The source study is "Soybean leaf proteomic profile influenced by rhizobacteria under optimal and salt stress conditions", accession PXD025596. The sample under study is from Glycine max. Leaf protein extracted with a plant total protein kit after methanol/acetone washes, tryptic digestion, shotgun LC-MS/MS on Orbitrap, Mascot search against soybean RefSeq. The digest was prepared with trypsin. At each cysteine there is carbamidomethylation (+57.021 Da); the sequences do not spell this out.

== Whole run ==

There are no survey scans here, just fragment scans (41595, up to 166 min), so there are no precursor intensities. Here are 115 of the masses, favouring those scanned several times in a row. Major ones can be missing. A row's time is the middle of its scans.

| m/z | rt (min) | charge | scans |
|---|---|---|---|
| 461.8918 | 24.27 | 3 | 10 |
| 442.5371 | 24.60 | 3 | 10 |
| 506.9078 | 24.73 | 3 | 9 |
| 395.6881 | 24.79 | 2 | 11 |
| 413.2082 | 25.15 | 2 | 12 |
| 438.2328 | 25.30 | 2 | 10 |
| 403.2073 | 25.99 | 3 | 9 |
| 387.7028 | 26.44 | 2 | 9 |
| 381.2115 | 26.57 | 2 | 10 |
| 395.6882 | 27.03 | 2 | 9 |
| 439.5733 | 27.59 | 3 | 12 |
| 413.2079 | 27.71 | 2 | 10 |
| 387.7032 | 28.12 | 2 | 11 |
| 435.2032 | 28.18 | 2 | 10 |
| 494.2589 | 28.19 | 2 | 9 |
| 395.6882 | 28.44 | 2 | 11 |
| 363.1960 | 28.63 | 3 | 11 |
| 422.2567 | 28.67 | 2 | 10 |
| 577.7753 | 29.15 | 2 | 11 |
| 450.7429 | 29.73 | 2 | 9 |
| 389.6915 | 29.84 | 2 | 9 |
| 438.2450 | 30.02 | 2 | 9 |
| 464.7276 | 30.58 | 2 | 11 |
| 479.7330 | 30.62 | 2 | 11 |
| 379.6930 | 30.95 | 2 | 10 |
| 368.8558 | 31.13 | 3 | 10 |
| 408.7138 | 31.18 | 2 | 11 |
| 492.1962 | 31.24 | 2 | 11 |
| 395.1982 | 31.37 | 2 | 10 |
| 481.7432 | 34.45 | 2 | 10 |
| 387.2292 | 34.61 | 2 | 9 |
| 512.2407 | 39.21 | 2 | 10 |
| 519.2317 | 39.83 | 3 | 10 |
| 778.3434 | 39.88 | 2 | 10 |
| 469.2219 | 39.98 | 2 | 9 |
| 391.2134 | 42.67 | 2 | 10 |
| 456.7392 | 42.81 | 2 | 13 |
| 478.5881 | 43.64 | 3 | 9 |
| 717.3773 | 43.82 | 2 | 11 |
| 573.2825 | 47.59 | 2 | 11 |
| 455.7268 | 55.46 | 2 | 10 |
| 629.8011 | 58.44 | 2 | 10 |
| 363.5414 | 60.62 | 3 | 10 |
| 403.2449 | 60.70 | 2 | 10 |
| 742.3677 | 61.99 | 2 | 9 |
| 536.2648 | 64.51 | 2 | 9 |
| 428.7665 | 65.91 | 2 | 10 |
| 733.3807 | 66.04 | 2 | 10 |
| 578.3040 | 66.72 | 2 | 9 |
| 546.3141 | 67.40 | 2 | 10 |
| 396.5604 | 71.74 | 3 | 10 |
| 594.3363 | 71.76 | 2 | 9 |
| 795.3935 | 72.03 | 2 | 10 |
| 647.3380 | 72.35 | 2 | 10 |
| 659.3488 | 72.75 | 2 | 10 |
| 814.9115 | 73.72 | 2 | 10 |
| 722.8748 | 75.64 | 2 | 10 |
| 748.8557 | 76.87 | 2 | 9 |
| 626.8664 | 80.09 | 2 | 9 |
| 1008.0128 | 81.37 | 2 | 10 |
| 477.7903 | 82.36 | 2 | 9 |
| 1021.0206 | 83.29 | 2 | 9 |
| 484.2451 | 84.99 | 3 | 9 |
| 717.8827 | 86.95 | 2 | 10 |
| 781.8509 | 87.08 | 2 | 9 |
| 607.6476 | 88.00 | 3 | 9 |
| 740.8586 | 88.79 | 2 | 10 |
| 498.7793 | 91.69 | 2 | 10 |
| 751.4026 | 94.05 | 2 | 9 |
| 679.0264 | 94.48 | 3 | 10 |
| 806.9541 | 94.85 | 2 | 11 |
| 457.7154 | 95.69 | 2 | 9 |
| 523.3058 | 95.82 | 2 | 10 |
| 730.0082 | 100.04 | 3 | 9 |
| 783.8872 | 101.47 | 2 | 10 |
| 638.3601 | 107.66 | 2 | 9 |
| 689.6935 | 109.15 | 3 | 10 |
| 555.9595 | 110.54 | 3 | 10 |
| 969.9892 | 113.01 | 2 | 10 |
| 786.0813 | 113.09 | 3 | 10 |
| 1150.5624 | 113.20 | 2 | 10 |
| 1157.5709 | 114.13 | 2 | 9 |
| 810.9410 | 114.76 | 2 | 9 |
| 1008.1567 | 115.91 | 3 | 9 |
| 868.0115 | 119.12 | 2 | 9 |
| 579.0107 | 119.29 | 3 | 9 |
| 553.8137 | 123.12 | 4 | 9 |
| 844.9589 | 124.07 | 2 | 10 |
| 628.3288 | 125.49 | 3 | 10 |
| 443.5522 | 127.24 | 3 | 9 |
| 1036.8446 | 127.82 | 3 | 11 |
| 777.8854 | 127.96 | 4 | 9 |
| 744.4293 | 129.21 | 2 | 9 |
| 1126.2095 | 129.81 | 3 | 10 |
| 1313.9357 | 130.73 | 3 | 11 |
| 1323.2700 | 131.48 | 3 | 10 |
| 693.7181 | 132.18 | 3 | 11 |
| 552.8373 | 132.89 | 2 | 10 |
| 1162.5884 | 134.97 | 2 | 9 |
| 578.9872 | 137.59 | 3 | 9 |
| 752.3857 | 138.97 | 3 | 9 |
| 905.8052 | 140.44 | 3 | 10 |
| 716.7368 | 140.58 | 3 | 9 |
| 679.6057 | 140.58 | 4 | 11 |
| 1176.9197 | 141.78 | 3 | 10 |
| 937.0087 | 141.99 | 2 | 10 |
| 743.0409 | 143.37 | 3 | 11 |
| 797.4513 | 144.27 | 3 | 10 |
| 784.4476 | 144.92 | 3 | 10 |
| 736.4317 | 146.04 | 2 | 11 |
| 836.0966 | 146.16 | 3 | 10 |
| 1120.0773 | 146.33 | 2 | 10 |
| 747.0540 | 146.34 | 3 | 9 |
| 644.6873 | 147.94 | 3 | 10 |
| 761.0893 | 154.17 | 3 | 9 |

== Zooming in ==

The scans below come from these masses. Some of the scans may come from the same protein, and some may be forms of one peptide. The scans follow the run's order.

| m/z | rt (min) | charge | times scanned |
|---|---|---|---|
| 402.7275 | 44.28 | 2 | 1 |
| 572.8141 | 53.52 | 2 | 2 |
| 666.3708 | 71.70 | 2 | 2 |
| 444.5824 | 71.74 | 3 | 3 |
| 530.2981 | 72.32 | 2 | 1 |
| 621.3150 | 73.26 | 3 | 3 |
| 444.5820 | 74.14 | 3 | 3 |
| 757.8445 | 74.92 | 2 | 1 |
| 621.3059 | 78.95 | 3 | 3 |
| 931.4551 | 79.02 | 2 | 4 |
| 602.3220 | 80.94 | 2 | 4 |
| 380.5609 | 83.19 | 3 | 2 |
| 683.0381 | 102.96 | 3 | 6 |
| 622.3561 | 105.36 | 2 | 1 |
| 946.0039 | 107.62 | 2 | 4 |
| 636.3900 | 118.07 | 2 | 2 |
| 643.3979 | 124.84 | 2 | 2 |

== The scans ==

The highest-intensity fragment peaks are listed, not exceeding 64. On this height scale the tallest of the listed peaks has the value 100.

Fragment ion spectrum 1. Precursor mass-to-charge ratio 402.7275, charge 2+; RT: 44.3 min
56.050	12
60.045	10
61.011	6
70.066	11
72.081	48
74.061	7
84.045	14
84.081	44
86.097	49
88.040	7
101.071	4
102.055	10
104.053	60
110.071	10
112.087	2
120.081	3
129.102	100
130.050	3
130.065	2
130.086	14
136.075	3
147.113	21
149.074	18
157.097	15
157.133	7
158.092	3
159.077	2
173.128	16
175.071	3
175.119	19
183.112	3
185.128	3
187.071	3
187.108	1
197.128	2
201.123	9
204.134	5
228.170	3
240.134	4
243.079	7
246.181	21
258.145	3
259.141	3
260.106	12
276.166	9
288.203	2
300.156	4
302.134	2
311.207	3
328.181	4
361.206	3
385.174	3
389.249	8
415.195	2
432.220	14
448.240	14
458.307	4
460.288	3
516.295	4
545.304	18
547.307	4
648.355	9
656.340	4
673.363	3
What each peak is:
* 147.113 = y1 +K
* 246.181 = y2 +V
* 361.206 = y3 +D
* 448.240 = y4 +S
* 547.307 = y5 +V
* 648.355 = y6 +T
* 157.097 = b2 +GV
* 258.145 = b3 +T
* 130.086 = y1-NH3
* 228.170 = y2-H2O
* 240.134 = b3-H2O
* 129.102 = a2
* 302.134 = internal VSD
* 60.045 = S immonium
* 72.081 = V immonium
* 74.061 = T immonium
* 84.081 = K-NH3 immonium
* 88.040 = D immonium
Putative IDs:
#1 GVTVSDVK, near certain
Protein: Uncharacterized protein (C6SY44)

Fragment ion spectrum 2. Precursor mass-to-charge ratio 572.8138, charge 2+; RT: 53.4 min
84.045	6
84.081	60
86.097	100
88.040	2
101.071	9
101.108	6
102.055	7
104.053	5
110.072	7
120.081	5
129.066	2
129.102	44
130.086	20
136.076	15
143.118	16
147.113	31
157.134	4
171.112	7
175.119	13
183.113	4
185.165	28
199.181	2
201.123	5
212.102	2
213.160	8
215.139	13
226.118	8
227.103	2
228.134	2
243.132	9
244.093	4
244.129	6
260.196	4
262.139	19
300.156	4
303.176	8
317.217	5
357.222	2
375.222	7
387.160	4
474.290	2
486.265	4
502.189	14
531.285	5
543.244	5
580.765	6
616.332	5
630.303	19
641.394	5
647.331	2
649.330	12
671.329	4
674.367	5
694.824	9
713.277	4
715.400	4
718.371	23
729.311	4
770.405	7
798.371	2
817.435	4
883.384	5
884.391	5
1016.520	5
What each peak is:
* 147.113 = y1 +K
* 262.139 = y2 +D
* 375.222 = y3 +I
* 474.290 = y4 +V
* 674.367 = y6 +EA
* 1016.520 = y9 +DQV
* 244.129 = b2 +KD
* 671.329 = b6
* 770.405 = b7 +V
* 129.102 = y1-H2O
* 130.086 = y1-NH3
* 226.118 = b2-H2O
* 227.103 = b2-NH3
* 101.108 = a1
* 300.156 = internal VEA
* 84.045 = E-H2O immonium
* 84.081 = K-NH3 immonium
* 86.097 = L/I immonium
* 88.040 = D immonium
* 101.071 = Q immonium
* 102.055 = E immonium
Putative IDs:
#1 KDQVEAVIDK, near certain
Protein: Uncharacterized protein (C6SY44)
Probably mixed in: DRDDPNLGLK (2+, m/z 571.79): y2 260.196, y3 317.217, b3 387.160, b4 502.189, y6 641.394, b6 713.277, b8 883.384

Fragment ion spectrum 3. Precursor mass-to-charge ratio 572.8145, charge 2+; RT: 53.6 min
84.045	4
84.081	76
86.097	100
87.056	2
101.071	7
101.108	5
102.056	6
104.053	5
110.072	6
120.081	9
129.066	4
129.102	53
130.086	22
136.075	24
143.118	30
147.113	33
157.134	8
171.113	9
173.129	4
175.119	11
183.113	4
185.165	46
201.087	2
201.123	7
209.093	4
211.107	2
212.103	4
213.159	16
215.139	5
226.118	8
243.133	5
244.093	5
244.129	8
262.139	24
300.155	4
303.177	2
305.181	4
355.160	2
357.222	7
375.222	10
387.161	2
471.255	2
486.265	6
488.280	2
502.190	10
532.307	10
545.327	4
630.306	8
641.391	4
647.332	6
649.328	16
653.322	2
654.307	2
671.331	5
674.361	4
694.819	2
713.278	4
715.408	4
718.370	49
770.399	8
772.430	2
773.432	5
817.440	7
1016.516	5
The same precursor as scan 2 and at about the same time. Recurring here: that scan's b2, b6, b7, y1, y2, y3, y6 and y9.
What each peak is:
* 147.113 = y1 +K
* 262.139 = y2 +D
* 375.222 = y3 +I
* 545.327 = y5 +AV
* 674.361 = y6 +E
* 773.432 = y7 +V
* 1016.516 = y9 +DQ
* 244.129 = b2 +KD
* 471.255 = b4 +QV
* 671.331 = b6 +EA
* 770.399 = b7 +V
* 129.102 = y1-H2O
* 130.086 = y1-NH3
* 226.118 = b2-H2O
* 355.160 = b3-NH3
* 653.322 = b6-H2O
* 654.307 = b6-NH3
* 101.108 = a1
* 300.155 = internal VEA
* 84.045 = E-H2O immonium
* 84.081 = K-NH3 immonium
* 86.097 = L/I immonium
* 101.071 = Q immonium
* 102.056 = E immonium
Putative IDs:
#1 KDQVEAVIDK, near certain
Protein: Uncharacterized protein (C6SY44)
Probably mixed in: DRDDPNLGLK (2+, m/z 571.79): b3 387.161, b4 502.190, y6 641.391, b6 713.278

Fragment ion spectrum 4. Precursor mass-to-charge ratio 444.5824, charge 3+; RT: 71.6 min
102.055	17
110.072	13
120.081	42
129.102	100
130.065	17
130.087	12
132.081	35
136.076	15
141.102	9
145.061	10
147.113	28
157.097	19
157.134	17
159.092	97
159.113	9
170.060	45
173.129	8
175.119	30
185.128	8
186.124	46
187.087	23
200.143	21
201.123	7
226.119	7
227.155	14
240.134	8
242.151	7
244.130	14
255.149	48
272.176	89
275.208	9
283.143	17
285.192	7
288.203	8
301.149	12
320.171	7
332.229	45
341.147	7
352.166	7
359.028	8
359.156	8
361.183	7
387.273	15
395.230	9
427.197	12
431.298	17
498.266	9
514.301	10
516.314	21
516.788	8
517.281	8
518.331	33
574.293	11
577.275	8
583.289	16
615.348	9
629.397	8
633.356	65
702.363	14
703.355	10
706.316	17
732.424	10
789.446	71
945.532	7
What each peak is:
* 147.113 = y1 +K
* 275.208 = y2 +K
* 332.229 = y3 +G
* 431.298 = y4 +V
* 518.331 = y5 +S
* 633.356 = y6 +D
* 732.424 = y7 +V
* 789.446 = y8 +G
* 395.230 = y8²⁺
* 945.532 = y10 +GV
* 516.788 = y11²⁺ +S
* 129.102 = y1-H2O
* 130.087 = y1-NH3
* 615.348 = y6-H2O
* 272.176 = a2
* 226.119 = internal SGV-H2O
* 244.130 = internal SGV
* 285.192 = internal VGK
* 301.149 = internal SGVG
* 359.156 = internal GVDS
* 159.092 = W immonium
Putative IDs:
#1 WISGVGVDSVGKK, near certain
Protein: a variant or close relative of Ribulose bisphosphate carboxylase/oxygenase activase, chloroplastic (RCA11, D4N5G3)
Probably mixed in: YRQEELEVLR (3+, m/z 445.57): y1 175.119, y2 288.203, b2 320.171, y3 387.273, y4 516.314, b4 577.275, y5 629.397, b5 706.316

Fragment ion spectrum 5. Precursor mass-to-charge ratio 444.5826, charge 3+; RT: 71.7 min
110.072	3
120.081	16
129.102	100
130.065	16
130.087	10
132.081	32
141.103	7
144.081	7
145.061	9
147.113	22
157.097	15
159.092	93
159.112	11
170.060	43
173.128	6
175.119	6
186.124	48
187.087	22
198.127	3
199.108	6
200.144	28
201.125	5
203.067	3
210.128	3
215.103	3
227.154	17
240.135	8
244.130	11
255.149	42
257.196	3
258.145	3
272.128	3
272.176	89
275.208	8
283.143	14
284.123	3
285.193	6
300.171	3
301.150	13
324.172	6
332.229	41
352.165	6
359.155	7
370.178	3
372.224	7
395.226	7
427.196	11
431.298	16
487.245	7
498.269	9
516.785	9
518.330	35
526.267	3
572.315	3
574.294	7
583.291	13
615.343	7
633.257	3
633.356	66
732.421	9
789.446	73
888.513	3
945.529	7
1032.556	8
Same precursor as scan 4 and at about the same time. Recurring here: that scan's y4, y5, y6, y7, y8, y8²⁺, y10 and y11²⁺.
What each peak is:
* 147.113 = y1 +K
* 275.208 = y2 +K
* 332.229 = y3 +G
* 431.298 = y4 +V
* 518.330 = y5 +S
* 633.356 = y6 +D
* 732.421 = y7 +V
* 789.446 = y8 +G
* 395.226 = y8²⁺
* 888.513 = y9 +V
* 945.529 = y10 +G
* 1032.556 = y11 +S
* 516.785 = y11²⁺
* 300.171 = b2 +WI
* 129.102 = y1-H2O
* 130.087 = y1-NH3
* 257.196 = y2-H2O
* 615.343 = y6-H2O
* 272.176 = a2
* 145.061 = internal SG
* 157.097 = internal GV
* 173.128 = internal IS-CO
* 186.124 = internal GK
* 201.125 = internal IS
* 203.067 = internal DS
* 215.103 = internal VD
* 240.135 = internal ISG-H2O
* 244.130 = internal SGV
* 258.145 = internal ISG
* 285.193 = internal VGK
* 301.150 = internal SGVG
* 359.155 = internal GVDS
* 372.224 = internal SVGK
* 159.092 = W immonium
Putative IDs:
#1 WISGVGVDSVGKK, near certain
Protein: a variant or close relative of Ribulose bisphosphate carboxylase/oxygenase activase, chloroplastic (RCA11, D4N5G3)

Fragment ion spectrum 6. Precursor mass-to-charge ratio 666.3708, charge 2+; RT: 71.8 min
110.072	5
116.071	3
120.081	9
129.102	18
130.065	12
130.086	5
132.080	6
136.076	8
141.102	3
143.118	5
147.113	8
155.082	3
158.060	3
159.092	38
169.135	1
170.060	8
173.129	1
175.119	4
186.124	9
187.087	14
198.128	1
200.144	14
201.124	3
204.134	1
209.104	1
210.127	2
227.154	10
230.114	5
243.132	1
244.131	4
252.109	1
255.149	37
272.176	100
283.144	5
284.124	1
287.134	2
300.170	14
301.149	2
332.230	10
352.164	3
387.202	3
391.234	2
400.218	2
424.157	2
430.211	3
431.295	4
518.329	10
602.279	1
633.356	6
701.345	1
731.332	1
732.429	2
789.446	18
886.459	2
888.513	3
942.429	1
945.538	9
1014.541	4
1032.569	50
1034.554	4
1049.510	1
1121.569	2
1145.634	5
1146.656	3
The same neutral mass as scan 5, at another charge and at about the same time. The peaks in common include that scan's y4, y5, y6, y7, y8, y9, y10 and y11.
What each peak is:
* 147.113 = y1 +K
* 332.230 = y3 +GK
* 431.295 = y4 +V
* 518.329 = y5 +S
* 633.356 = y6 +D
* 732.429 = y7 +V
* 789.446 = y8 +G
* 888.513 = y9 +V
* 945.538 = y10 +G
* 1032.569 = y11 +S
* 300.170 = b2 +WI
* 387.202 = b3 +S
* 129.102 = y1-H2O
* 130.086 = y1-NH3
* 272.176 = a2
* 173.129 = internal IS-CO
* 186.124 = internal GK
* 201.124 = internal IS
* 244.131 = internal SGV
* 301.149 = internal SGVG
* 159.092 = W immonium
Putative IDs:
#1 WISGVGVDSVGKK, near certain
Protein: a variant or close relative of Ribulose bisphosphate carboxylase/oxygenase activase, chloroplastic (RCA11, D4N5G3)

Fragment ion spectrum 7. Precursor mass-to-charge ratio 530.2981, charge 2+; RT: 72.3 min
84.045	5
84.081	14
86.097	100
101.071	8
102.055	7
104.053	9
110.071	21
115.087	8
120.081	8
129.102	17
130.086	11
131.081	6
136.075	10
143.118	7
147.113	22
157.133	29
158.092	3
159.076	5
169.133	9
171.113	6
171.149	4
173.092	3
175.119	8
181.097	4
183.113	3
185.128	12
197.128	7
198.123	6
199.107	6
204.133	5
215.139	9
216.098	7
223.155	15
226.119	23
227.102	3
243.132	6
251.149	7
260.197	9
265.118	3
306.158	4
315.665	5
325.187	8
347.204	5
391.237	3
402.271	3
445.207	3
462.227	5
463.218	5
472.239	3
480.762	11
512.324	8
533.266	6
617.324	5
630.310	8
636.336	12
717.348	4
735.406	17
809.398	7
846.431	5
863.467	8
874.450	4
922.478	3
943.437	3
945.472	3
What each peak is:
* 147.113 = y1 +K
* 260.197 = y2 +L
* 391.237 = y3 +M
* 636.336 = y6 +SSA
* 735.406 = y7 +V
* 863.467 = y8 +Q
* 480.762 = y9²⁺ +P
* 197.128 = b2 +VP
* 325.187 = b3 +Q
* 129.102 = y1-H2O
* 130.086 = y1-NH3
* 846.431 = y8-NH3
* 169.133 = a2
* 84.045 = Q-NH3 immonium
* 84.081 = K-NH3 immonium
* 86.097 = L/I immonium
* 101.071 = Q immonium
* 104.053 = M immonium
Putative IDs:
#1 VPQVSSAMLK, near certain
Protein: Uncharacterized protein (C6SY44)
Probably mixed in: ALPTYTPESPADATR (3+, m/z 530.60): y1 175.119, b2 185.128, y3 347.204, y4 462.227, y5 533.266, y7 717.348

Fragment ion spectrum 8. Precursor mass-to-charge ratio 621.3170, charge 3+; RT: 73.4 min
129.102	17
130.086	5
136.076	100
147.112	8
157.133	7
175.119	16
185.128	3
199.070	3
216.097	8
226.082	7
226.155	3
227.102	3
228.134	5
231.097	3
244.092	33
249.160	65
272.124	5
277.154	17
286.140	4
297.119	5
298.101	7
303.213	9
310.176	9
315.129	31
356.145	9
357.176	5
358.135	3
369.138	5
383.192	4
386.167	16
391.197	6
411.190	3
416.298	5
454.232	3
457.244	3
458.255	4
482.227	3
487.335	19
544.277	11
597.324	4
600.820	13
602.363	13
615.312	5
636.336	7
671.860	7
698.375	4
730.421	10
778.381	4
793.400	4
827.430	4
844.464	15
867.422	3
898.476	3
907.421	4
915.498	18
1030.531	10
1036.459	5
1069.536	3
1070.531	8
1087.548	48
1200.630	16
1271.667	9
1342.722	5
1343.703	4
What each peak is:
* 175.119 = y1 +R
* 303.213 = y2 +K
* 416.298 = y3 +I
* 487.335 = y4 +A
* 602.363 = y5 +D
* 730.421 = y6 +Q
* 844.464 = y7 +N
* 915.498 = y8 +A
* 458.255 = y8²⁺
* 1030.531 = y9 +D
* 1087.548 = y10 +G
* 544.277 = y10²⁺
* 1200.630 = y11 +L
* 600.820 = y11²⁺
* 1271.667 = y12 +A
* 636.336 = y12²⁺
* 671.860 = y13²⁺ +A
* 793.400 = y15²⁺ +NE
* 277.154 = b2 +YL
* 391.197 = b3 +N
* 827.430 = y7-NH3
* 898.476 = y8-NH3
* 1069.536 = y10-H2O
* 1070.531 = y10-NH3
* 249.160 = a2
* 615.312 = p-H2O³⁺
* 157.133 = internal AL-CO
* 185.128 = internal AL
* 216.097 = internal NE-CO
* 226.082 = internal NE-H2O
* 228.134 = internal LN
* 244.092 = internal NE
* 272.124 = internal EAA
* 286.140 = internal LGD
* 297.119 = internal NEA-H2O
* 315.129 = internal NEA
* 357.176 = internal LNE
* 358.135 = internal NQD
* 386.167 = internal NEAA
* 136.076 = Y immonium
Putative IDs:
#1 YLNEAALGDANQDAIKR, near certain
Protein: a variant or close relative of Ribulose bisphosphate carboxylase/oxygenase activase, chloroplastic (RCA11, D4N5G3)
Probably mixed in: KPEEITKEEYSAFYK (3+, m/z 621.31): y1 147.112, b2 226.155, y2 310.176, y3 457.244, b5 597.324, b6 698.375, y6 778.381, y7 907.421, y8 1036.459

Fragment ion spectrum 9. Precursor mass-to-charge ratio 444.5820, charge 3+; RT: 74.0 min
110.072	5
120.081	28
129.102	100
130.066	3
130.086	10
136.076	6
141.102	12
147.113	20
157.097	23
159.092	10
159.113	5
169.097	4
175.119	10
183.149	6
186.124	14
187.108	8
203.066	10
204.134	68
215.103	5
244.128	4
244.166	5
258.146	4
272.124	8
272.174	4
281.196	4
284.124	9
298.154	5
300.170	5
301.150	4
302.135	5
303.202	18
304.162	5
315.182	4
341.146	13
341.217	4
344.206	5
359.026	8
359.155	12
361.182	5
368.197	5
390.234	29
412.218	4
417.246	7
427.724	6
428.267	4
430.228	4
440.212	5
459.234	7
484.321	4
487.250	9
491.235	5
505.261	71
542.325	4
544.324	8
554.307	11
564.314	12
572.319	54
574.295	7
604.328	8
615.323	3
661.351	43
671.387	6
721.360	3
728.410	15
What each peak is:
* 147.113 = y1 +K
* 204.134 = y2 +G
* 303.202 = y3 +V
* 390.234 = y4 +S
* 505.261 = y5 +D
* 604.328 = y6 +V
* 661.351 = y7 +G
* 315.182 = b2 +KW
* 428.267 = b3 +I
* 572.319 = b5 +SG
* 671.387 = b6 +V
* 728.410 = b7 +G
* 129.102 = y1-H2O
* 130.086 = y1-NH3
* 186.124 = y2-H2O
* 187.108 = y2-NH3
* 487.250 = y5-H2O
* 244.128 = y5-H2O²⁺
* 298.154 = b2-NH3
* 554.307 = b5-H2O
* 544.324 = a5
* 157.097 = internal GV
* 203.066 = internal DS
* 215.103 = internal VD
* 258.146 = internal ISG
* 272.124 = internal GVD
* 272.174 = internal WI-CO
* 284.124 = internal VDS-H2O
* 300.170 = internal WI
* 301.150 = internal SGVG
* 302.135 = internal VDS
* 359.155 = internal GVDS
* 159.092 = W immonium
Putative IDs:
#1 KWISGVGVDSVGK, near certain
Protein: a variant or close relative of Ribulose bisphosphate carboxylase/oxygenase activase, chloroplastic (RCA11, D4N5G3)

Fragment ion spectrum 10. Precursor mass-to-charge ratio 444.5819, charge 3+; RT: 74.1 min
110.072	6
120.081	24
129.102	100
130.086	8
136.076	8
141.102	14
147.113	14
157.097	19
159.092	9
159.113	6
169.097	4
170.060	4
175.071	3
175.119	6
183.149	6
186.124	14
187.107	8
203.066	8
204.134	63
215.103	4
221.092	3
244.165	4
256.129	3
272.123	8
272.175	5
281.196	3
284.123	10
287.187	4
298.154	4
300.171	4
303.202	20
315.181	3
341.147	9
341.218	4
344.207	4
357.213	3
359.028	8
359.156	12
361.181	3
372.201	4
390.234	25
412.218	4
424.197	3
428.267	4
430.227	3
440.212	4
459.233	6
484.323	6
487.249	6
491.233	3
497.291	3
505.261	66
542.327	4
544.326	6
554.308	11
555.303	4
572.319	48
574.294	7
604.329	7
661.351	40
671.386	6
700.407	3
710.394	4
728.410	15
Same precursor as scan 9 and at about the same time. The peaks in common include that scan's b7, y1, y2, y3, y4, y5, y6 and y7.
What each peak is:
* 147.113 = y1 +K
* 204.134 = y2 +G
* 303.202 = y3 +V
* 390.234 = y4 +S
* 505.261 = y5 +D
* 604.329 = y6 +V
* 661.351 = y7 +G
* 315.181 = b2 +KW
* 428.267 = b3 +I
* 572.319 = b5 +SG
* 671.386 = b6 +V
* 728.410 = b7 +G
* 129.102 = y1-H2O
* 130.086 = y1-NH3
* 186.124 = y2-H2O
* 187.107 = y2-NH3
* 487.249 = y5-H2O
* 372.201 = y8-NH3²⁺
* 298.154 = b2-NH3
* 497.291 = b4-H2O
* 554.308 = b5-H2O
* 710.394 = b7-H2O
* 287.187 = a2
* 544.326 = a5
* 157.097 = internal GV
* 175.071 = internal DS-CO
* 203.066 = internal DS
* 215.103 = internal VD
* 272.123 = internal GVD
* 272.175 = internal WI-CO
* 300.171 = internal WI
* 357.213 = internal ISGV
* 359.156 = internal GVDS
* 159.092 = W immonium
Putative IDs:
#1 KWISGVGVDSVGK, near certain
Protein: a variant or close relative of Ribulose bisphosphate carboxylase/oxygenase activase, chloroplastic (RCA11, D4N5G3)

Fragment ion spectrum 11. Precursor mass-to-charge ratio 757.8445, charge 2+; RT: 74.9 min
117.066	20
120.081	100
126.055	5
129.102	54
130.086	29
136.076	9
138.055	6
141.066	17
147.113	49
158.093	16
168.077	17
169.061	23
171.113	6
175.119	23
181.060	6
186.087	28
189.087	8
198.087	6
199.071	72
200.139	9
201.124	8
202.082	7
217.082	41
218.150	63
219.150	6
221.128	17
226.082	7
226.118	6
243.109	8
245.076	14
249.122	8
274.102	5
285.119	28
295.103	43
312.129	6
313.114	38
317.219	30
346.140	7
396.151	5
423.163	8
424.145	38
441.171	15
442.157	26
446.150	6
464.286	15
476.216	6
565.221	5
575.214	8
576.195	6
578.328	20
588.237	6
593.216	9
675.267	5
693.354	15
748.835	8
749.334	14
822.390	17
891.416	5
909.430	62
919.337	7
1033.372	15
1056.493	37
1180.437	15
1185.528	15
What each peak is:
* 147.113 = y1 +K
* 218.150 = y2 +A
* 317.219 = y3 +V
* 464.286 = y4 +F
* 578.328 = y5 +N
* 693.354 = y6 +D
* 822.390 = y7 +E
* 909.430 = y8 +S
* 1056.493 = y9 +F
* 1185.528 = y10 +E
* 186.087 = b2 +QG
* 243.109 = b3 +G
* 129.102 = y1-H2O
* 130.086 = y1-NH3
* 200.139 = y2-H2O
* 201.124 = y2-NH3
* 891.416 = y8-H2O
* 168.077 = b2-H2O
* 169.061 = b2-NH3
* 226.082 = b3-NH3
* 312.129 = b4-H2O
* 313.114 = b4-NH3
* 441.171 = b5-H2O
* 442.157 = b5-NH3
* 588.237 = b6-H2O
* 675.267 = b7-H2O
* 919.337 = b9-H2O
* 1033.372 = b10-H2O
* 1180.437 = b11-H2O
* 158.093 = a2
* 748.835 = p-H2O²⁺
* 749.334 = p-NH3²⁺
* 171.113 = internal VA
* 189.087 = internal SE-CO
* 199.071 = internal SE-H2O
* 202.082 = internal GGS
* 217.082 = internal SE
* 245.076 = internal ED
* 274.102 = internal GSE
* 446.150 = internal SEDN
* 476.216 = internal DNFV
* 120.081 = F immonium
Putative IDs:
#1 QGGSEFSEDNFVAK, near certain
Protein: Uncharacterized protein (C6SY44)

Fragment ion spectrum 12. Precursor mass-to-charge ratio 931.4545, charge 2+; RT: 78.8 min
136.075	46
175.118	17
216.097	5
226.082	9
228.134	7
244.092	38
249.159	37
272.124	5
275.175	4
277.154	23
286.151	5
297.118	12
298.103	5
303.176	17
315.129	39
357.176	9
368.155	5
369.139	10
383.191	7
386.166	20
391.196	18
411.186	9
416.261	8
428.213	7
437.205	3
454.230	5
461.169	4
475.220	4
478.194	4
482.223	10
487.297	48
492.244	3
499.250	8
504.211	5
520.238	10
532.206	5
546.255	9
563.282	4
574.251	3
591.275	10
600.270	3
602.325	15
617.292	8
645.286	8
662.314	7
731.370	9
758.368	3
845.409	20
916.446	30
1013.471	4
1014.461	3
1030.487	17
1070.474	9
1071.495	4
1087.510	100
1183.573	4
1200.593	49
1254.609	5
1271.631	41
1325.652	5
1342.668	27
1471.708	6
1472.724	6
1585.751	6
What each peak is:
* 175.118 = y1 +R
* 303.176 = y2 +Q
* 416.261 = y3 +I
* 487.297 = y4 +A
* 602.325 = y5 +D
* 731.370 = y6 +E
* 845.409 = y7 +N
* 916.446 = y8 +A
* 1030.487 = y9 +N
* 1087.510 = y10 +G
* 1200.593 = y11 +L
* 1271.631 = y12 +A
* 1342.668 = y13 +A
* 1471.708 = y14 +E
* 1585.751 = y15 +N
* 277.154 = b2 +YL
* 391.196 = b3 +N
* 520.238 = b4 +E
* 591.275 = b5 +A
* 662.314 = b6 +A
* 286.151 = y2-NH3
* 1013.471 = y9-NH3
* 1070.474 = y10-NH3
* 1183.573 = y11-NH3
* 1254.609 = y12-NH3
* 1325.652 = y13-NH3
* 574.251 = b5-NH3
* 645.286 = b6-NH3
* 758.368 = b7-NH3
* 249.159 = a2
* 492.244 = a4
* 563.282 = a5
* 216.097 = internal NE-CO
* 226.082 = internal NE-H2O
* 228.134 = internal LN
* 244.092 = internal NE
* 272.124 = internal EAA
* 297.118 = internal NEA-H2O
* 315.129 = internal NEA
* 357.176 = internal LNE
* 386.166 = internal NEAA
* 428.213 = internal LNEA
* 136.075 = Y immonium
* 1472.724 = y14 13C
Putative IDs:
#1 YLNEAALGNANEDAIQR, near certain
Protein: a variant or close relative of Ribulose bisphosphate carboxylase/oxygenase activase, chloroplastic (RCA11, D4N5G3)

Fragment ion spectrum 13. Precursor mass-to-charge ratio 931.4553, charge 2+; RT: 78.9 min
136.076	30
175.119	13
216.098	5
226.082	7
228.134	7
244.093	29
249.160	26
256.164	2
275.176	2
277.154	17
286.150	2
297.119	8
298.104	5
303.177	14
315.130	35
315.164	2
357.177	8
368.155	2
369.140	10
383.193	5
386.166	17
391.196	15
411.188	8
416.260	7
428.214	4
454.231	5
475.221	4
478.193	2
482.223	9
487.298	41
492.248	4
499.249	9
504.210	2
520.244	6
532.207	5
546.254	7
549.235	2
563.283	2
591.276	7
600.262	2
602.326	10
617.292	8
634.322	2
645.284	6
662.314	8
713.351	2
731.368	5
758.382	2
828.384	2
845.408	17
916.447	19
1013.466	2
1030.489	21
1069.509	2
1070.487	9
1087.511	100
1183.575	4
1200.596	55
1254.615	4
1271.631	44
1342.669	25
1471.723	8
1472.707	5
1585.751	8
The same precursor as scan 12 and at about the same time. Shared peaks include scan 12's y8, y9, y10, y11, y12, y13, y14 and y15.
What each peak is:
* 175.119 = y1 +R
* 303.177 = y2 +Q
* 416.260 = y3 +I
* 487.298 = y4 +A
* 602.326 = y5 +D
* 731.368 = y6 +E
* 845.408 = y7 +N
* 916.447 = y8 +A
* 1030.489 = y9 +N
* 1087.511 = y10 +G
* 1200.596 = y11 +L
* 1271.631 = y12 +A
* 1342.669 = y13 +A
* 1471.723 = y14 +E
* 1585.751 = y15 +N
* 277.154 = b2 +YL
* 391.196 = b3 +N
* 520.244 = b4 +E
* 591.276 = b5 +A
* 662.314 = b6 +A
* 286.150 = y2-NH3
* 713.351 = y6-H2O
* 828.384 = y7-NH3
* 1013.466 = y9-NH3
* 1069.509 = y10-H2O
* 1070.487 = y10-NH3
* 1183.575 = y11-NH3
* 1254.615 = y12-NH3
* 645.284 = b6-NH3
* 249.160 = a2
* 492.248 = a4
* 563.283 = a5
* 634.322 = a6
* 216.098 = internal NE-CO
* 226.082 = internal NE-H2O
* 228.134 = internal LN
* 244.093 = internal NE
* 256.164 = internal AAL
* 297.119 = internal NEA-H2O
* 315.130 = internal NEA
* 357.177 = internal LNE
* 386.166 = internal NEAA
* 428.214 = internal LNEA
* 136.076 = Y immonium
Putative IDs:
#1 YLNEAALGNANEDAIQR, near certain
Protein: a variant or close relative of Ribulose bisphosphate carboxylase/oxygenase activase, chloroplastic (RCA11, D4N5G3)

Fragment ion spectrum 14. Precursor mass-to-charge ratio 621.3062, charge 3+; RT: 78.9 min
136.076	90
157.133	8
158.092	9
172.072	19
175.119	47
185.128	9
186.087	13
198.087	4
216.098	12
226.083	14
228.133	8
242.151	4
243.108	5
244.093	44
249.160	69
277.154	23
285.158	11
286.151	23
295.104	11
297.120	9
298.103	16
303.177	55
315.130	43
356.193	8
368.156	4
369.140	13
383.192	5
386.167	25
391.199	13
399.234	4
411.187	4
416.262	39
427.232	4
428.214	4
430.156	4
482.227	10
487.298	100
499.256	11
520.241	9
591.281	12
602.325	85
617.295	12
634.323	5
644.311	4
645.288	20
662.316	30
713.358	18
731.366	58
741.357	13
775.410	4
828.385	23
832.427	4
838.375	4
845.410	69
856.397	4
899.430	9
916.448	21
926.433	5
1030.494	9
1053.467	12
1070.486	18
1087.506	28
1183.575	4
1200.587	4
Same neutral mass as scan 13, at another charge and at about the same time. Shared peaks include that scan's y4, y5, y6, y7, y8, y9, y10 and y11.
What each peak is:
* 175.119 = y1 +R
* 303.177 = y2 +Q
* 416.262 = y3 +I
* 487.298 = y4 +A
* 602.325 = y5 +D
* 731.366 = y6 +E
* 845.410 = y7 +N
* 916.448 = y8 +A
* 1030.494 = y9 +N
* 1087.506 = y10 +G
* 1200.587 = y11 +L
* 277.154 = b2 +YL
* 391.199 = b3 +N
* 520.241 = b4 +E
* 591.281 = b5 +A
* 662.316 = b6 +A
* 832.427 = b8 +LG
* 158.092 = y1-NH3
* 286.151 = y2-NH3
* 399.234 = y3-NH3
* 713.358 = y6-H2O
* 828.385 = y7-NH3
* 899.430 = y8-NH3
* 1070.486 = y10-NH3
* 1183.575 = y11-NH3
* 644.311 = b6-H2O
* 645.288 = b6-NH3
* 249.160 = a2
* 634.323 = a6
* 157.133 = internal AL-CO
* 172.072 = internal GN
* 185.128 = internal AL
* 186.087 = internal NA
* 216.098 = internal NE-CO
* 226.083 = internal NE-H2O
* 228.133 = internal LN
* 242.151 = internal IQ
* 243.108 = internal GNA
* 244.093 = internal NE
* 285.158 = internal LGN
* 297.120 = internal NEA-H2O
* 315.130 = internal NEA
* 356.193 = internal ALGN
* 386.167 = internal NEAA
* 428.214 = internal LNEA
* 430.156 = internal ANED
* 136.076 = Y immonium
Putative IDs:
#1 YLNEAALGNANEDAIQR, near certain
Protein: a variant or close relative of Ribulose bisphosphate carboxylase/oxygenase activase, chloroplastic (RCA11, D4N5G3)

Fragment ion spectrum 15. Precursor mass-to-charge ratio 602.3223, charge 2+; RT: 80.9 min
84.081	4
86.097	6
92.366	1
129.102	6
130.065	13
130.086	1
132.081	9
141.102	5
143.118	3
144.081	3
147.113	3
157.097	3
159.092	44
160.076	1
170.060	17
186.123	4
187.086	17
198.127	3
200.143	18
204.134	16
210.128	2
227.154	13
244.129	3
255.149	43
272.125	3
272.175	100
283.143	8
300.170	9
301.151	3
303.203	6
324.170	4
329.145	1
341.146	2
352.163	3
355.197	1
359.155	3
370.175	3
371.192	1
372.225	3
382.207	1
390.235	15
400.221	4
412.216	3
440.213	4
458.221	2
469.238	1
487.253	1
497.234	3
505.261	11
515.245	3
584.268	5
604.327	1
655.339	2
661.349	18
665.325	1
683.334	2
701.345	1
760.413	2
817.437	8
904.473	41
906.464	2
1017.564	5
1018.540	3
Against scan 10, this peptide measures about 128.09 Da lighter. The peaks in common include that scan's y1, y2, y3, y4, y5, y6 and y7. Shifted by that mass: scan 10's b3 to 300.170 (b2 here).
What each peak is:
* 147.113 = y1 +K
* 204.134 = y2 +G
* 303.203 = y3 +V
* 390.235 = y4 +S
* 505.261 = y5 +D
* 604.327 = y6 +V
* 661.349 = y7 +G
* 760.413 = y8 +V
* 817.437 = y9 +G
* 904.473 = y10 +S
* 1017.564 = y11 +I
* 300.170 = b2 +WI
* 129.102 = y1-H2O
* 130.086 = y1-NH3
* 186.123 = y2-H2O
* 372.225 = y4-H2O
* 487.253 = y5-H2O
* 400.221 = y9-H2O²⁺
* 272.175 = a2
* 157.097 = internal GV
* 244.129 = internal SGV
* 272.125 = internal GVD
* 301.151 = internal SGVG
* 359.155 = internal GVDS
* 371.192 = internal VGVD
* 84.081 = K-NH3 immonium
* 86.097 = L/I immonium
* 159.092 = W immonium
Putative IDs:
#1 WISGVGVDSVGK, near certain
Protein: a variant or close relative of Ribulose bisphosphate carboxylase/oxygenase activase, chloroplastic (RCA11, D4N5G3)

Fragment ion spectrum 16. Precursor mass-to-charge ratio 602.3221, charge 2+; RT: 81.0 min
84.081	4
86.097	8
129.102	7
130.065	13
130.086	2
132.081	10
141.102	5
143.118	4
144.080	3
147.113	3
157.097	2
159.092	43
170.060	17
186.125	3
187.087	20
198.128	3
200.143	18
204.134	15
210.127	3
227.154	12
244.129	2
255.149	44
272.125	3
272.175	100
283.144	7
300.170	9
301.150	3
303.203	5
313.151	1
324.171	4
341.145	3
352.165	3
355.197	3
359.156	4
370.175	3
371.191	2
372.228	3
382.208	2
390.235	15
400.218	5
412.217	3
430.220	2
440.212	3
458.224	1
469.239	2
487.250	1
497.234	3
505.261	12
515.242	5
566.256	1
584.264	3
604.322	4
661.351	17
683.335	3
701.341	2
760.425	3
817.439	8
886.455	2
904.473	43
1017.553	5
The same precursor as scan 15 and at about the same time. The peaks in common include scan 15's y3, y4, y5, y7, y8, y9, y10 and y11.
What each peak is:
* 147.113 = y1 +K
* 204.134 = y2 +G
* 303.203 = y3 +V
* 390.235 = y4 +S
* 505.261 = y5 +D
* 661.351 = y7 +GV
* 760.425 = y8 +V
* 817.439 = y9 +G
* 904.473 = y10 +S
* 1017.553 = y11 +I
* 300.170 = b2 +WI
* 129.102 = y1-H2O
* 130.086 = y1-NH3
* 186.125 = y2-H2O
* 372.228 = y4-H2O
* 487.250 = y5-H2O
* 400.218 = y9-H2O²⁺
* 886.455 = y10-H2O
* 272.175 = a2
* 157.097 = internal GV
* 244.129 = internal SGV
* 272.125 = internal GVD
* 301.150 = internal SGVG
* 359.156 = internal GVDS
* 371.191 = internal VGVD
* 84.081 = K-NH3 immonium
* 86.097 = L/I immonium
* 159.092 = W immonium
Putative IDs:
#1 WISGVGVDSVGK, near certain
Protein: a variant or close relative of Ribulose bisphosphate carboxylase/oxygenase activase, chloroplastic (RCA11, D4N5G3)

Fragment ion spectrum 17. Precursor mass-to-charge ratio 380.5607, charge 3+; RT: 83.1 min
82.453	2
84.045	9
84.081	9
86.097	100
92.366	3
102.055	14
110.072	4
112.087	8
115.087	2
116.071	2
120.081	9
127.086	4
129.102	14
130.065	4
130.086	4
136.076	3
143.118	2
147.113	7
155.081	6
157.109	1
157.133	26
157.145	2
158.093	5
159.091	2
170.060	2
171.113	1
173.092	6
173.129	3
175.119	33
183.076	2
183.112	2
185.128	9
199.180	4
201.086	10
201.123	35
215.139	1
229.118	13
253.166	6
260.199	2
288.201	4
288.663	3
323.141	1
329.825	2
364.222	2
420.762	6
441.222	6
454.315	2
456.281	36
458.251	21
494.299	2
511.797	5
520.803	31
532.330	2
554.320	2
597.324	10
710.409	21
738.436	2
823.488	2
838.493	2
What each peak is:
* 175.119 = y1 +R
* 458.251 = y3 +PW
* 364.222 = y5²⁺ +LR
* 420.762 = y6²⁺ +I
* 456.281 = y7²⁺ +A
* 520.803 = y8²⁺ +E
* 229.118 = b2 +VE
* 157.109 = y1-H2O
* 158.093 = y1-NH3
* 441.222 = y3-NH3
* 597.324 = y4-NH3
* 710.409 = y5-NH3
* 823.488 = y6-NH3
* 511.797 = y8-H2O²⁺
* 201.123 = a2
* 157.133 = internal AI-CO
* 173.092 = internal EA-CO
* 183.076 = internal EA-H2O
* 185.128 = internal AI
* 201.086 = internal EA
* 454.315 = internal AILR
* 84.045 = E-H2O immonium
* 86.097 = L/I immonium
* 102.055 = E immonium
* 112.087 = R-NH3 immonium
* 159.091 = W immonium
Putative IDs:
#1 VEAILRPWR, near certain
Protein: Uncharacterized protein (C6SY44)

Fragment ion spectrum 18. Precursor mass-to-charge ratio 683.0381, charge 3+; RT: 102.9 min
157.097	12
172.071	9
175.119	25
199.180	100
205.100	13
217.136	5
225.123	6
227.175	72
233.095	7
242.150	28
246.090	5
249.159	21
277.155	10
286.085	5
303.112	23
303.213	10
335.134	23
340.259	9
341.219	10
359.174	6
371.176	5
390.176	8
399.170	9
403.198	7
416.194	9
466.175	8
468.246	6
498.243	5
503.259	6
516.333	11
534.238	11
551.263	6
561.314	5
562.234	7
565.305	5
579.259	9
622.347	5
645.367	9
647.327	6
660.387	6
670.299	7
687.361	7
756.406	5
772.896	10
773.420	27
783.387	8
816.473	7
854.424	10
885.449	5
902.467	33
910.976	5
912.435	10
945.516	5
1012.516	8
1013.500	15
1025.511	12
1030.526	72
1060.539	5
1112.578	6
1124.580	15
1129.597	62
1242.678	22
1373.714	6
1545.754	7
What each peak is:
* 175.119 = y1 +R
* 303.213 = y2 +K
* 645.367 = y5 +ENV
* 773.420 = y6 +Q
* 902.467 = y7 +E
* 1030.526 = y8 +Q
* 1129.597 = y9 +V
* 565.305 = y9²⁺
* 1242.678 = y10 +L
* 1373.714 = y11 +M
* 687.361 = y11²⁺
* 772.896 = y13²⁺ +GN
* 854.424 = y14²⁺ +Y
* 910.976 = y15²⁺ +L
* 227.175 = b2 +LL
* 340.259 = b3 +L
* 756.406 = y6-NH3
* 885.449 = y7-NH3
* 1012.516 = y8-H2O
* 1013.500 = y8-NH3
* 1112.578 = y9-NH3
* 199.180 = a2
* 172.071 = internal GN
* 246.090 = internal NM
* 249.159 = internal LY-CO
* 277.155 = internal LY
* 303.112 = internal GNM
* 335.134 = internal YGN
* 341.219 = internal LVQ
* 359.174 = internal NML
* 416.194 = internal GNML
* 466.175 = internal YGNM
Putative IDs:
#1 LLLYGNMLVQEQENVKR, near certain
Protein: a variant or close relative of Ribulose bisphosphate carboxylase/oxygenase activase, chloroplastic (RCA11, D4N5G3)

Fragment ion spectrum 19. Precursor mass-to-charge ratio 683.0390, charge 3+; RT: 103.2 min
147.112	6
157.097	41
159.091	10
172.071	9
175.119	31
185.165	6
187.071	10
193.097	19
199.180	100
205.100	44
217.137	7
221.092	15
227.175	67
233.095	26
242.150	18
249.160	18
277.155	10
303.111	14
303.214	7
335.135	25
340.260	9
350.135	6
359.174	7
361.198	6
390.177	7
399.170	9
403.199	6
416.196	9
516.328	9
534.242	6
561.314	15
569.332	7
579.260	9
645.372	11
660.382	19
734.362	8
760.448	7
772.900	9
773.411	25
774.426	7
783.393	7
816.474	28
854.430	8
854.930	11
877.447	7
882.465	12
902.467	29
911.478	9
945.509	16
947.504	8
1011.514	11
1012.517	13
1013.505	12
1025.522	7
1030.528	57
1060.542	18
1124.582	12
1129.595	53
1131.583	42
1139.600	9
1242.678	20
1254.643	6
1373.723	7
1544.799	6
The same precursor as scan 18 and at about the same time. The peaks in common include scan 18's y5, y7, y8, y9, y10, y11, y13²⁺ and y14²⁺.
What each peak is:
* 175.119 = y1 +R
* 303.214 = y2 +K
* 516.328 = y4 +NV
* 645.372 = y5 +E
* 902.467 = y7 +EQ
* 1030.528 = y8 +Q
* 1129.595 = y9 +V
* 1242.678 = y10 +L
* 1373.723 = y11 +M
* 1544.799 = y13 +GN
* 772.900 = y13²⁺
* 854.430 = y14²⁺ +Y
* 227.175 = b2 +LL
* 340.260 = b3 +L
* 1012.517 = y8-H2O
* 1013.505 = y8-NH3
* 199.180 = a2
* 172.071 = internal GN
* 193.097 = internal YG-CO
* 221.092 = internal YG
* 249.160 = internal LY-CO
* 277.155 = internal LY
* 303.111 = internal GNM
* 335.135 = internal YGN
* 359.174 = internal NML
* 416.196 = internal GNML
* 854.930 = y14²⁺ 13C
Putative IDs:
#1 LLLYGNMLVQEQENVKR, near certain
Protein: a variant or close relative of Ribulose bisphosphate carboxylase/oxygenase activase, chloroplastic (RCA11, D4N5G3)

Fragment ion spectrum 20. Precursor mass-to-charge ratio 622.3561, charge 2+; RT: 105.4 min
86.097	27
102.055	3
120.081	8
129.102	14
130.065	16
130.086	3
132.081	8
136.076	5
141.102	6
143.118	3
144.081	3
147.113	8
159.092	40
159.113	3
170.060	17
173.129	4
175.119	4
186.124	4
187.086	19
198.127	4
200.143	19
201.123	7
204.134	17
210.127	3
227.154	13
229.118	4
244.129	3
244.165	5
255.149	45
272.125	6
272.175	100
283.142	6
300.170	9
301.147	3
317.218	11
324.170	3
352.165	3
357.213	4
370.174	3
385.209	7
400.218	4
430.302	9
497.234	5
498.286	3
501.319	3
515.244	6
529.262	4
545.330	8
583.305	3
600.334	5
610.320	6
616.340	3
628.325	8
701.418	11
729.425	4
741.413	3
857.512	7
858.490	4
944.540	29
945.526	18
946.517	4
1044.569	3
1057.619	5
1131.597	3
What each peak is:
* 147.113 = y1 +K
* 204.134 = y2 +G
* 317.218 = y3 +I
* 430.302 = y4 +L
* 545.330 = y5 +D
* 701.418 = y7 +GV
* 857.512 = y9 +GV
* 944.540 = y10 +S
* 1057.619 = y11 +I
* 300.170 = b2 +WI
* 129.102 = y1-H2O
* 130.086 = y1-NH3
* 186.124 = y2-H2O
* 272.175 = a2
* 229.118 = internal DL
* 244.129 = internal SGV
* 272.125 = internal GVD
* 357.213 = internal ISGV
* 385.209 = internal GVDL
* 86.097 = L/I immonium
* 159.092 = W immonium
Putative IDs:
#1 WISGVGVDLIGK, near certain
Protein: a variant or close relative of Ribulose bisphosphate carboxylase/oxygenase activase, chloroplastic (RCA11, D4N5G3)
Probably mixed in: ISVSELDNVLR (2+, m/z 622.84): y1 175.119, b2 201.123, y5 616.340, y6 729.425, y9 1044.569, y10 1131.597

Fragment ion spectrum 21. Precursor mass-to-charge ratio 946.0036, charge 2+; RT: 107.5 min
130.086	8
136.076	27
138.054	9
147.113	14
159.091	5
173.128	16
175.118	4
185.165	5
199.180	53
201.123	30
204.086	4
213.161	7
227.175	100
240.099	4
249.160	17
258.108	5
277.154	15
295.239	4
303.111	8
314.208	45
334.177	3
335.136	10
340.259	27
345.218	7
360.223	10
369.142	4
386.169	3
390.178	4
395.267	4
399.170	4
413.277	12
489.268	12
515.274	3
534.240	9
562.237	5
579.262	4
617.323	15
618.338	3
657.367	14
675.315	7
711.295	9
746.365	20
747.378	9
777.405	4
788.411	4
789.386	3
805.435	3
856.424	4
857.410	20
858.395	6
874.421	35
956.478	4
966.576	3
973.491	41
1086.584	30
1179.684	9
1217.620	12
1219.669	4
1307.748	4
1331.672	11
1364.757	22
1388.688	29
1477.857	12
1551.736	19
Relative to scan 18, the neutral mass is about 156.10 Da lighter. Recurring here: scan 18's b2 and b3. Shifted by that mass: that scan's y2 to 147.113 (y1 here), y5 to 489.268 (y4 here), y6 to 617.323 (y5 here), y7 to 746.365 (y6 here), y8 to 874.421 (y7 here).
What each peak is:
* 147.113 = y1 +K
* 360.223 = y3 +NV
* 489.268 = y4 +E
* 617.323 = y5 +Q
* 746.365 = y6 +E
* 874.421 = y7 +Q
* 973.491 = y8 +V
* 1086.584 = y9 +L
* 1217.620 = y10 +M
* 1331.672 = y11 +N
* 1388.688 = y12 +G
* 1551.736 = y13 +Y
* 227.175 = b2 +LL
* 340.259 = b3 +L
* 805.435 = b7
* 130.086 = y1-NH3
* 856.424 = y7-H2O
* 857.410 = y7-NH3
* 956.478 = y8-NH3
* 657.367 = b6-NH3
* 788.411 = b7-NH3
* 199.180 = a2
* 185.165 = internal LV-CO
* 213.161 = internal LV
* 240.099 = internal QE-H2O
* 249.160 = internal LY-CO
* 258.108 = internal QE
* 277.154 = internal LY
* 303.111 = internal GNM
* 334.177 = internal LYG
* 335.136 = internal YGN
* 386.169 = internal QEQ
* 136.076 = Y immonium
Putative IDs:
#1 LLLYGNMLVQEQENVK, near certain
Protein: a variant or close relative of Ribulose bisphosphate carboxylase/oxygenase activase, chloroplastic (RCA11, D4N5G3)

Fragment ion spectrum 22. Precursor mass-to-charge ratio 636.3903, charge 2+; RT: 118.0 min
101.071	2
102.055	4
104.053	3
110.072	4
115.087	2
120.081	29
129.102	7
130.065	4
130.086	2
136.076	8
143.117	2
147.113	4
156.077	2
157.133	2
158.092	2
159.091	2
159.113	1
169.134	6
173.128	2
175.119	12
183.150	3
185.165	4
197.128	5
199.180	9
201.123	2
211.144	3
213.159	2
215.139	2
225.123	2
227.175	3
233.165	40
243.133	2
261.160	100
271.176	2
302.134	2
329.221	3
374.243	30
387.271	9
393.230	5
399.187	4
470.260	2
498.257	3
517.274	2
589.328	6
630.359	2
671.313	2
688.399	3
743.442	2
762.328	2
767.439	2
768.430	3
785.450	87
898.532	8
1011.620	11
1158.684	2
What each peak is:
* 175.119 = y1 +R
* 387.271 = y3 +VI
* 589.328 = y5 +SD
* 688.399 = y6 +V
* 785.450 = y7 +P
* 393.230 = y7²⁺
* 898.532 = y8 +I
* 1011.620 = y9 +L
* 1158.684 = y10 +F
* 261.160 = b2 +IF
* 374.243 = b3 +L
* 158.092 = y1-NH3
* 271.176 = y2-NH3
* 767.439 = y7-H2O
* 768.430 = y7-NH3
* 233.165 = a2
* 169.134 = internal PV-CO
* 183.150 = internal IP-CO
* 185.165 = internal VI-CO
* 197.128 = internal PV
* 199.180 = internal LI-CO
* 211.144 = internal IP
* 213.159 = internal VI
* 227.175 = internal LI
* 302.134 = internal VSD
* 399.187 = internal PVSD
* 498.257 = internal PVSDV
* 120.081 = F immonium
Putative IDs:
#1 IFLIPVSDVIR, near certain
Protein: Uncharacterized protein (C6SY44)

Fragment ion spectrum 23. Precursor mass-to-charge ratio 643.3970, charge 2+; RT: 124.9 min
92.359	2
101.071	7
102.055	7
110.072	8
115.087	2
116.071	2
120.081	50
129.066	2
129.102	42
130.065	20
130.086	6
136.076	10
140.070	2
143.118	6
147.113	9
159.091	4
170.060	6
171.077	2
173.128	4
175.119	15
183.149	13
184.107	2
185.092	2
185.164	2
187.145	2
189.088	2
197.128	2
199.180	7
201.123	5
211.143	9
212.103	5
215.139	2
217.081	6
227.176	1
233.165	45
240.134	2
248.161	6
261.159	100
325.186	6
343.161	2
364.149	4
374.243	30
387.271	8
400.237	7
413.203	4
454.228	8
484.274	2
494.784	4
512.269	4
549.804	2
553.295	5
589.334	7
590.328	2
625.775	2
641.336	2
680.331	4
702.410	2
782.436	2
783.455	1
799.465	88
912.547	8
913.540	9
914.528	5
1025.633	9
What each peak is:
* 175.119 = y1 +R
* 387.271 = y3 +VI
* 589.334 = y5 +SD
* 702.410 = y6 +I
* 799.465 = y7 +P
* 400.237 = y7²⁺
* 912.547 = y8 +I
* 1025.633 = y9 +L
* 261.159 = b2 +IF
* 374.243 = b3 +L
* 782.436 = y7-NH3
* 233.165 = a2
* 173.128 = internal IS-CO
* 183.149 = internal IP-CO
* 199.180 = internal LI-CO
* 201.123 = internal IS
* 211.143 = internal IP
* 227.176 = internal LI
* 413.203 = internal PISD
* 512.269 = internal PISDV
* 120.081 = F immonium
Putative IDs:
#1 IFLIPISDVIR, near certain
Protein: a variant or close relative of Uncharacterized protein (C6SY44)

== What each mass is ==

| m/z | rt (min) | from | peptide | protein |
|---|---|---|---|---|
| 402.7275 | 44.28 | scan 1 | GVTVSDVK | Uncharacterized protein (C6SY44) |
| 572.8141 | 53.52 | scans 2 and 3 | KDQVEAVIDK | Uncharacterized protein (C6SY44) |
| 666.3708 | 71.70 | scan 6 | WISGVGVDSVGKK | a variant or close relative of RCA11 |
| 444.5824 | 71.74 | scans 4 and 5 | WISGVGVDSVGKK | a variant or close relative of RCA11 |
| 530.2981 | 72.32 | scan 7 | VPQVSSAMLK | Uncharacterized protein (C6SY44) |
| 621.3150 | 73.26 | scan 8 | YLNEAALGDANQDAIKR | a variant or close relative of RCA11 |
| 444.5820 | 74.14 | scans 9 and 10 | KWISGVGVDSVGK | a variant or close relative of RCA11 |
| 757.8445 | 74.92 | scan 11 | QGGSEFSEDNFVAK | Uncharacterized protein (C6SY44) |
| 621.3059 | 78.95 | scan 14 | YLNEAALGNANEDAIQR | a variant or close relative of RCA11 |
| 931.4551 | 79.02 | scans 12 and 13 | YLNEAALGNANEDAIQR | a variant or close relative of RCA11 |
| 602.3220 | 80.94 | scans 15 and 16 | WISGVGVDSVGK | a variant or close relative of RCA11 |
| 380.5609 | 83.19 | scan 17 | VEAILRPWR | Uncharacterized protein (C6SY44) |
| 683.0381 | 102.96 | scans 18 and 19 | LLLYGNMLVQEQENVKR | a variant or close relative of RCA11 |
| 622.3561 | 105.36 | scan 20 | WISGVGVDLIGK | a variant or close relative of RCA11 |
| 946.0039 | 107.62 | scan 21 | LLLYGNMLVQEQENVK | a variant or close relative of RCA11 |
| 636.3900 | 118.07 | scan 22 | IFLIPVSDVIR | Uncharacterized protein (C6SY44) |
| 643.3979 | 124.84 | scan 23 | IFLIPISDVIR | a variant or close relative of Uncharacterized protein (C6SY44) |

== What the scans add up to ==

- Scans 1, 2, 3, 7, 11, 17, 22 and 23: 7 peptides of Uncharacterized protein (C6SY44) or of its close relatives.
- Scans 4, 5, 6, 8, 9, 10, 12, 13, 14, 15, 16, 18, 19, 20 and 21: 8 peptides of Ribulose bisphosphate carboxylase/oxygenase activase, chloroplastic (RCA11, D4N5G3) or of its close relatives.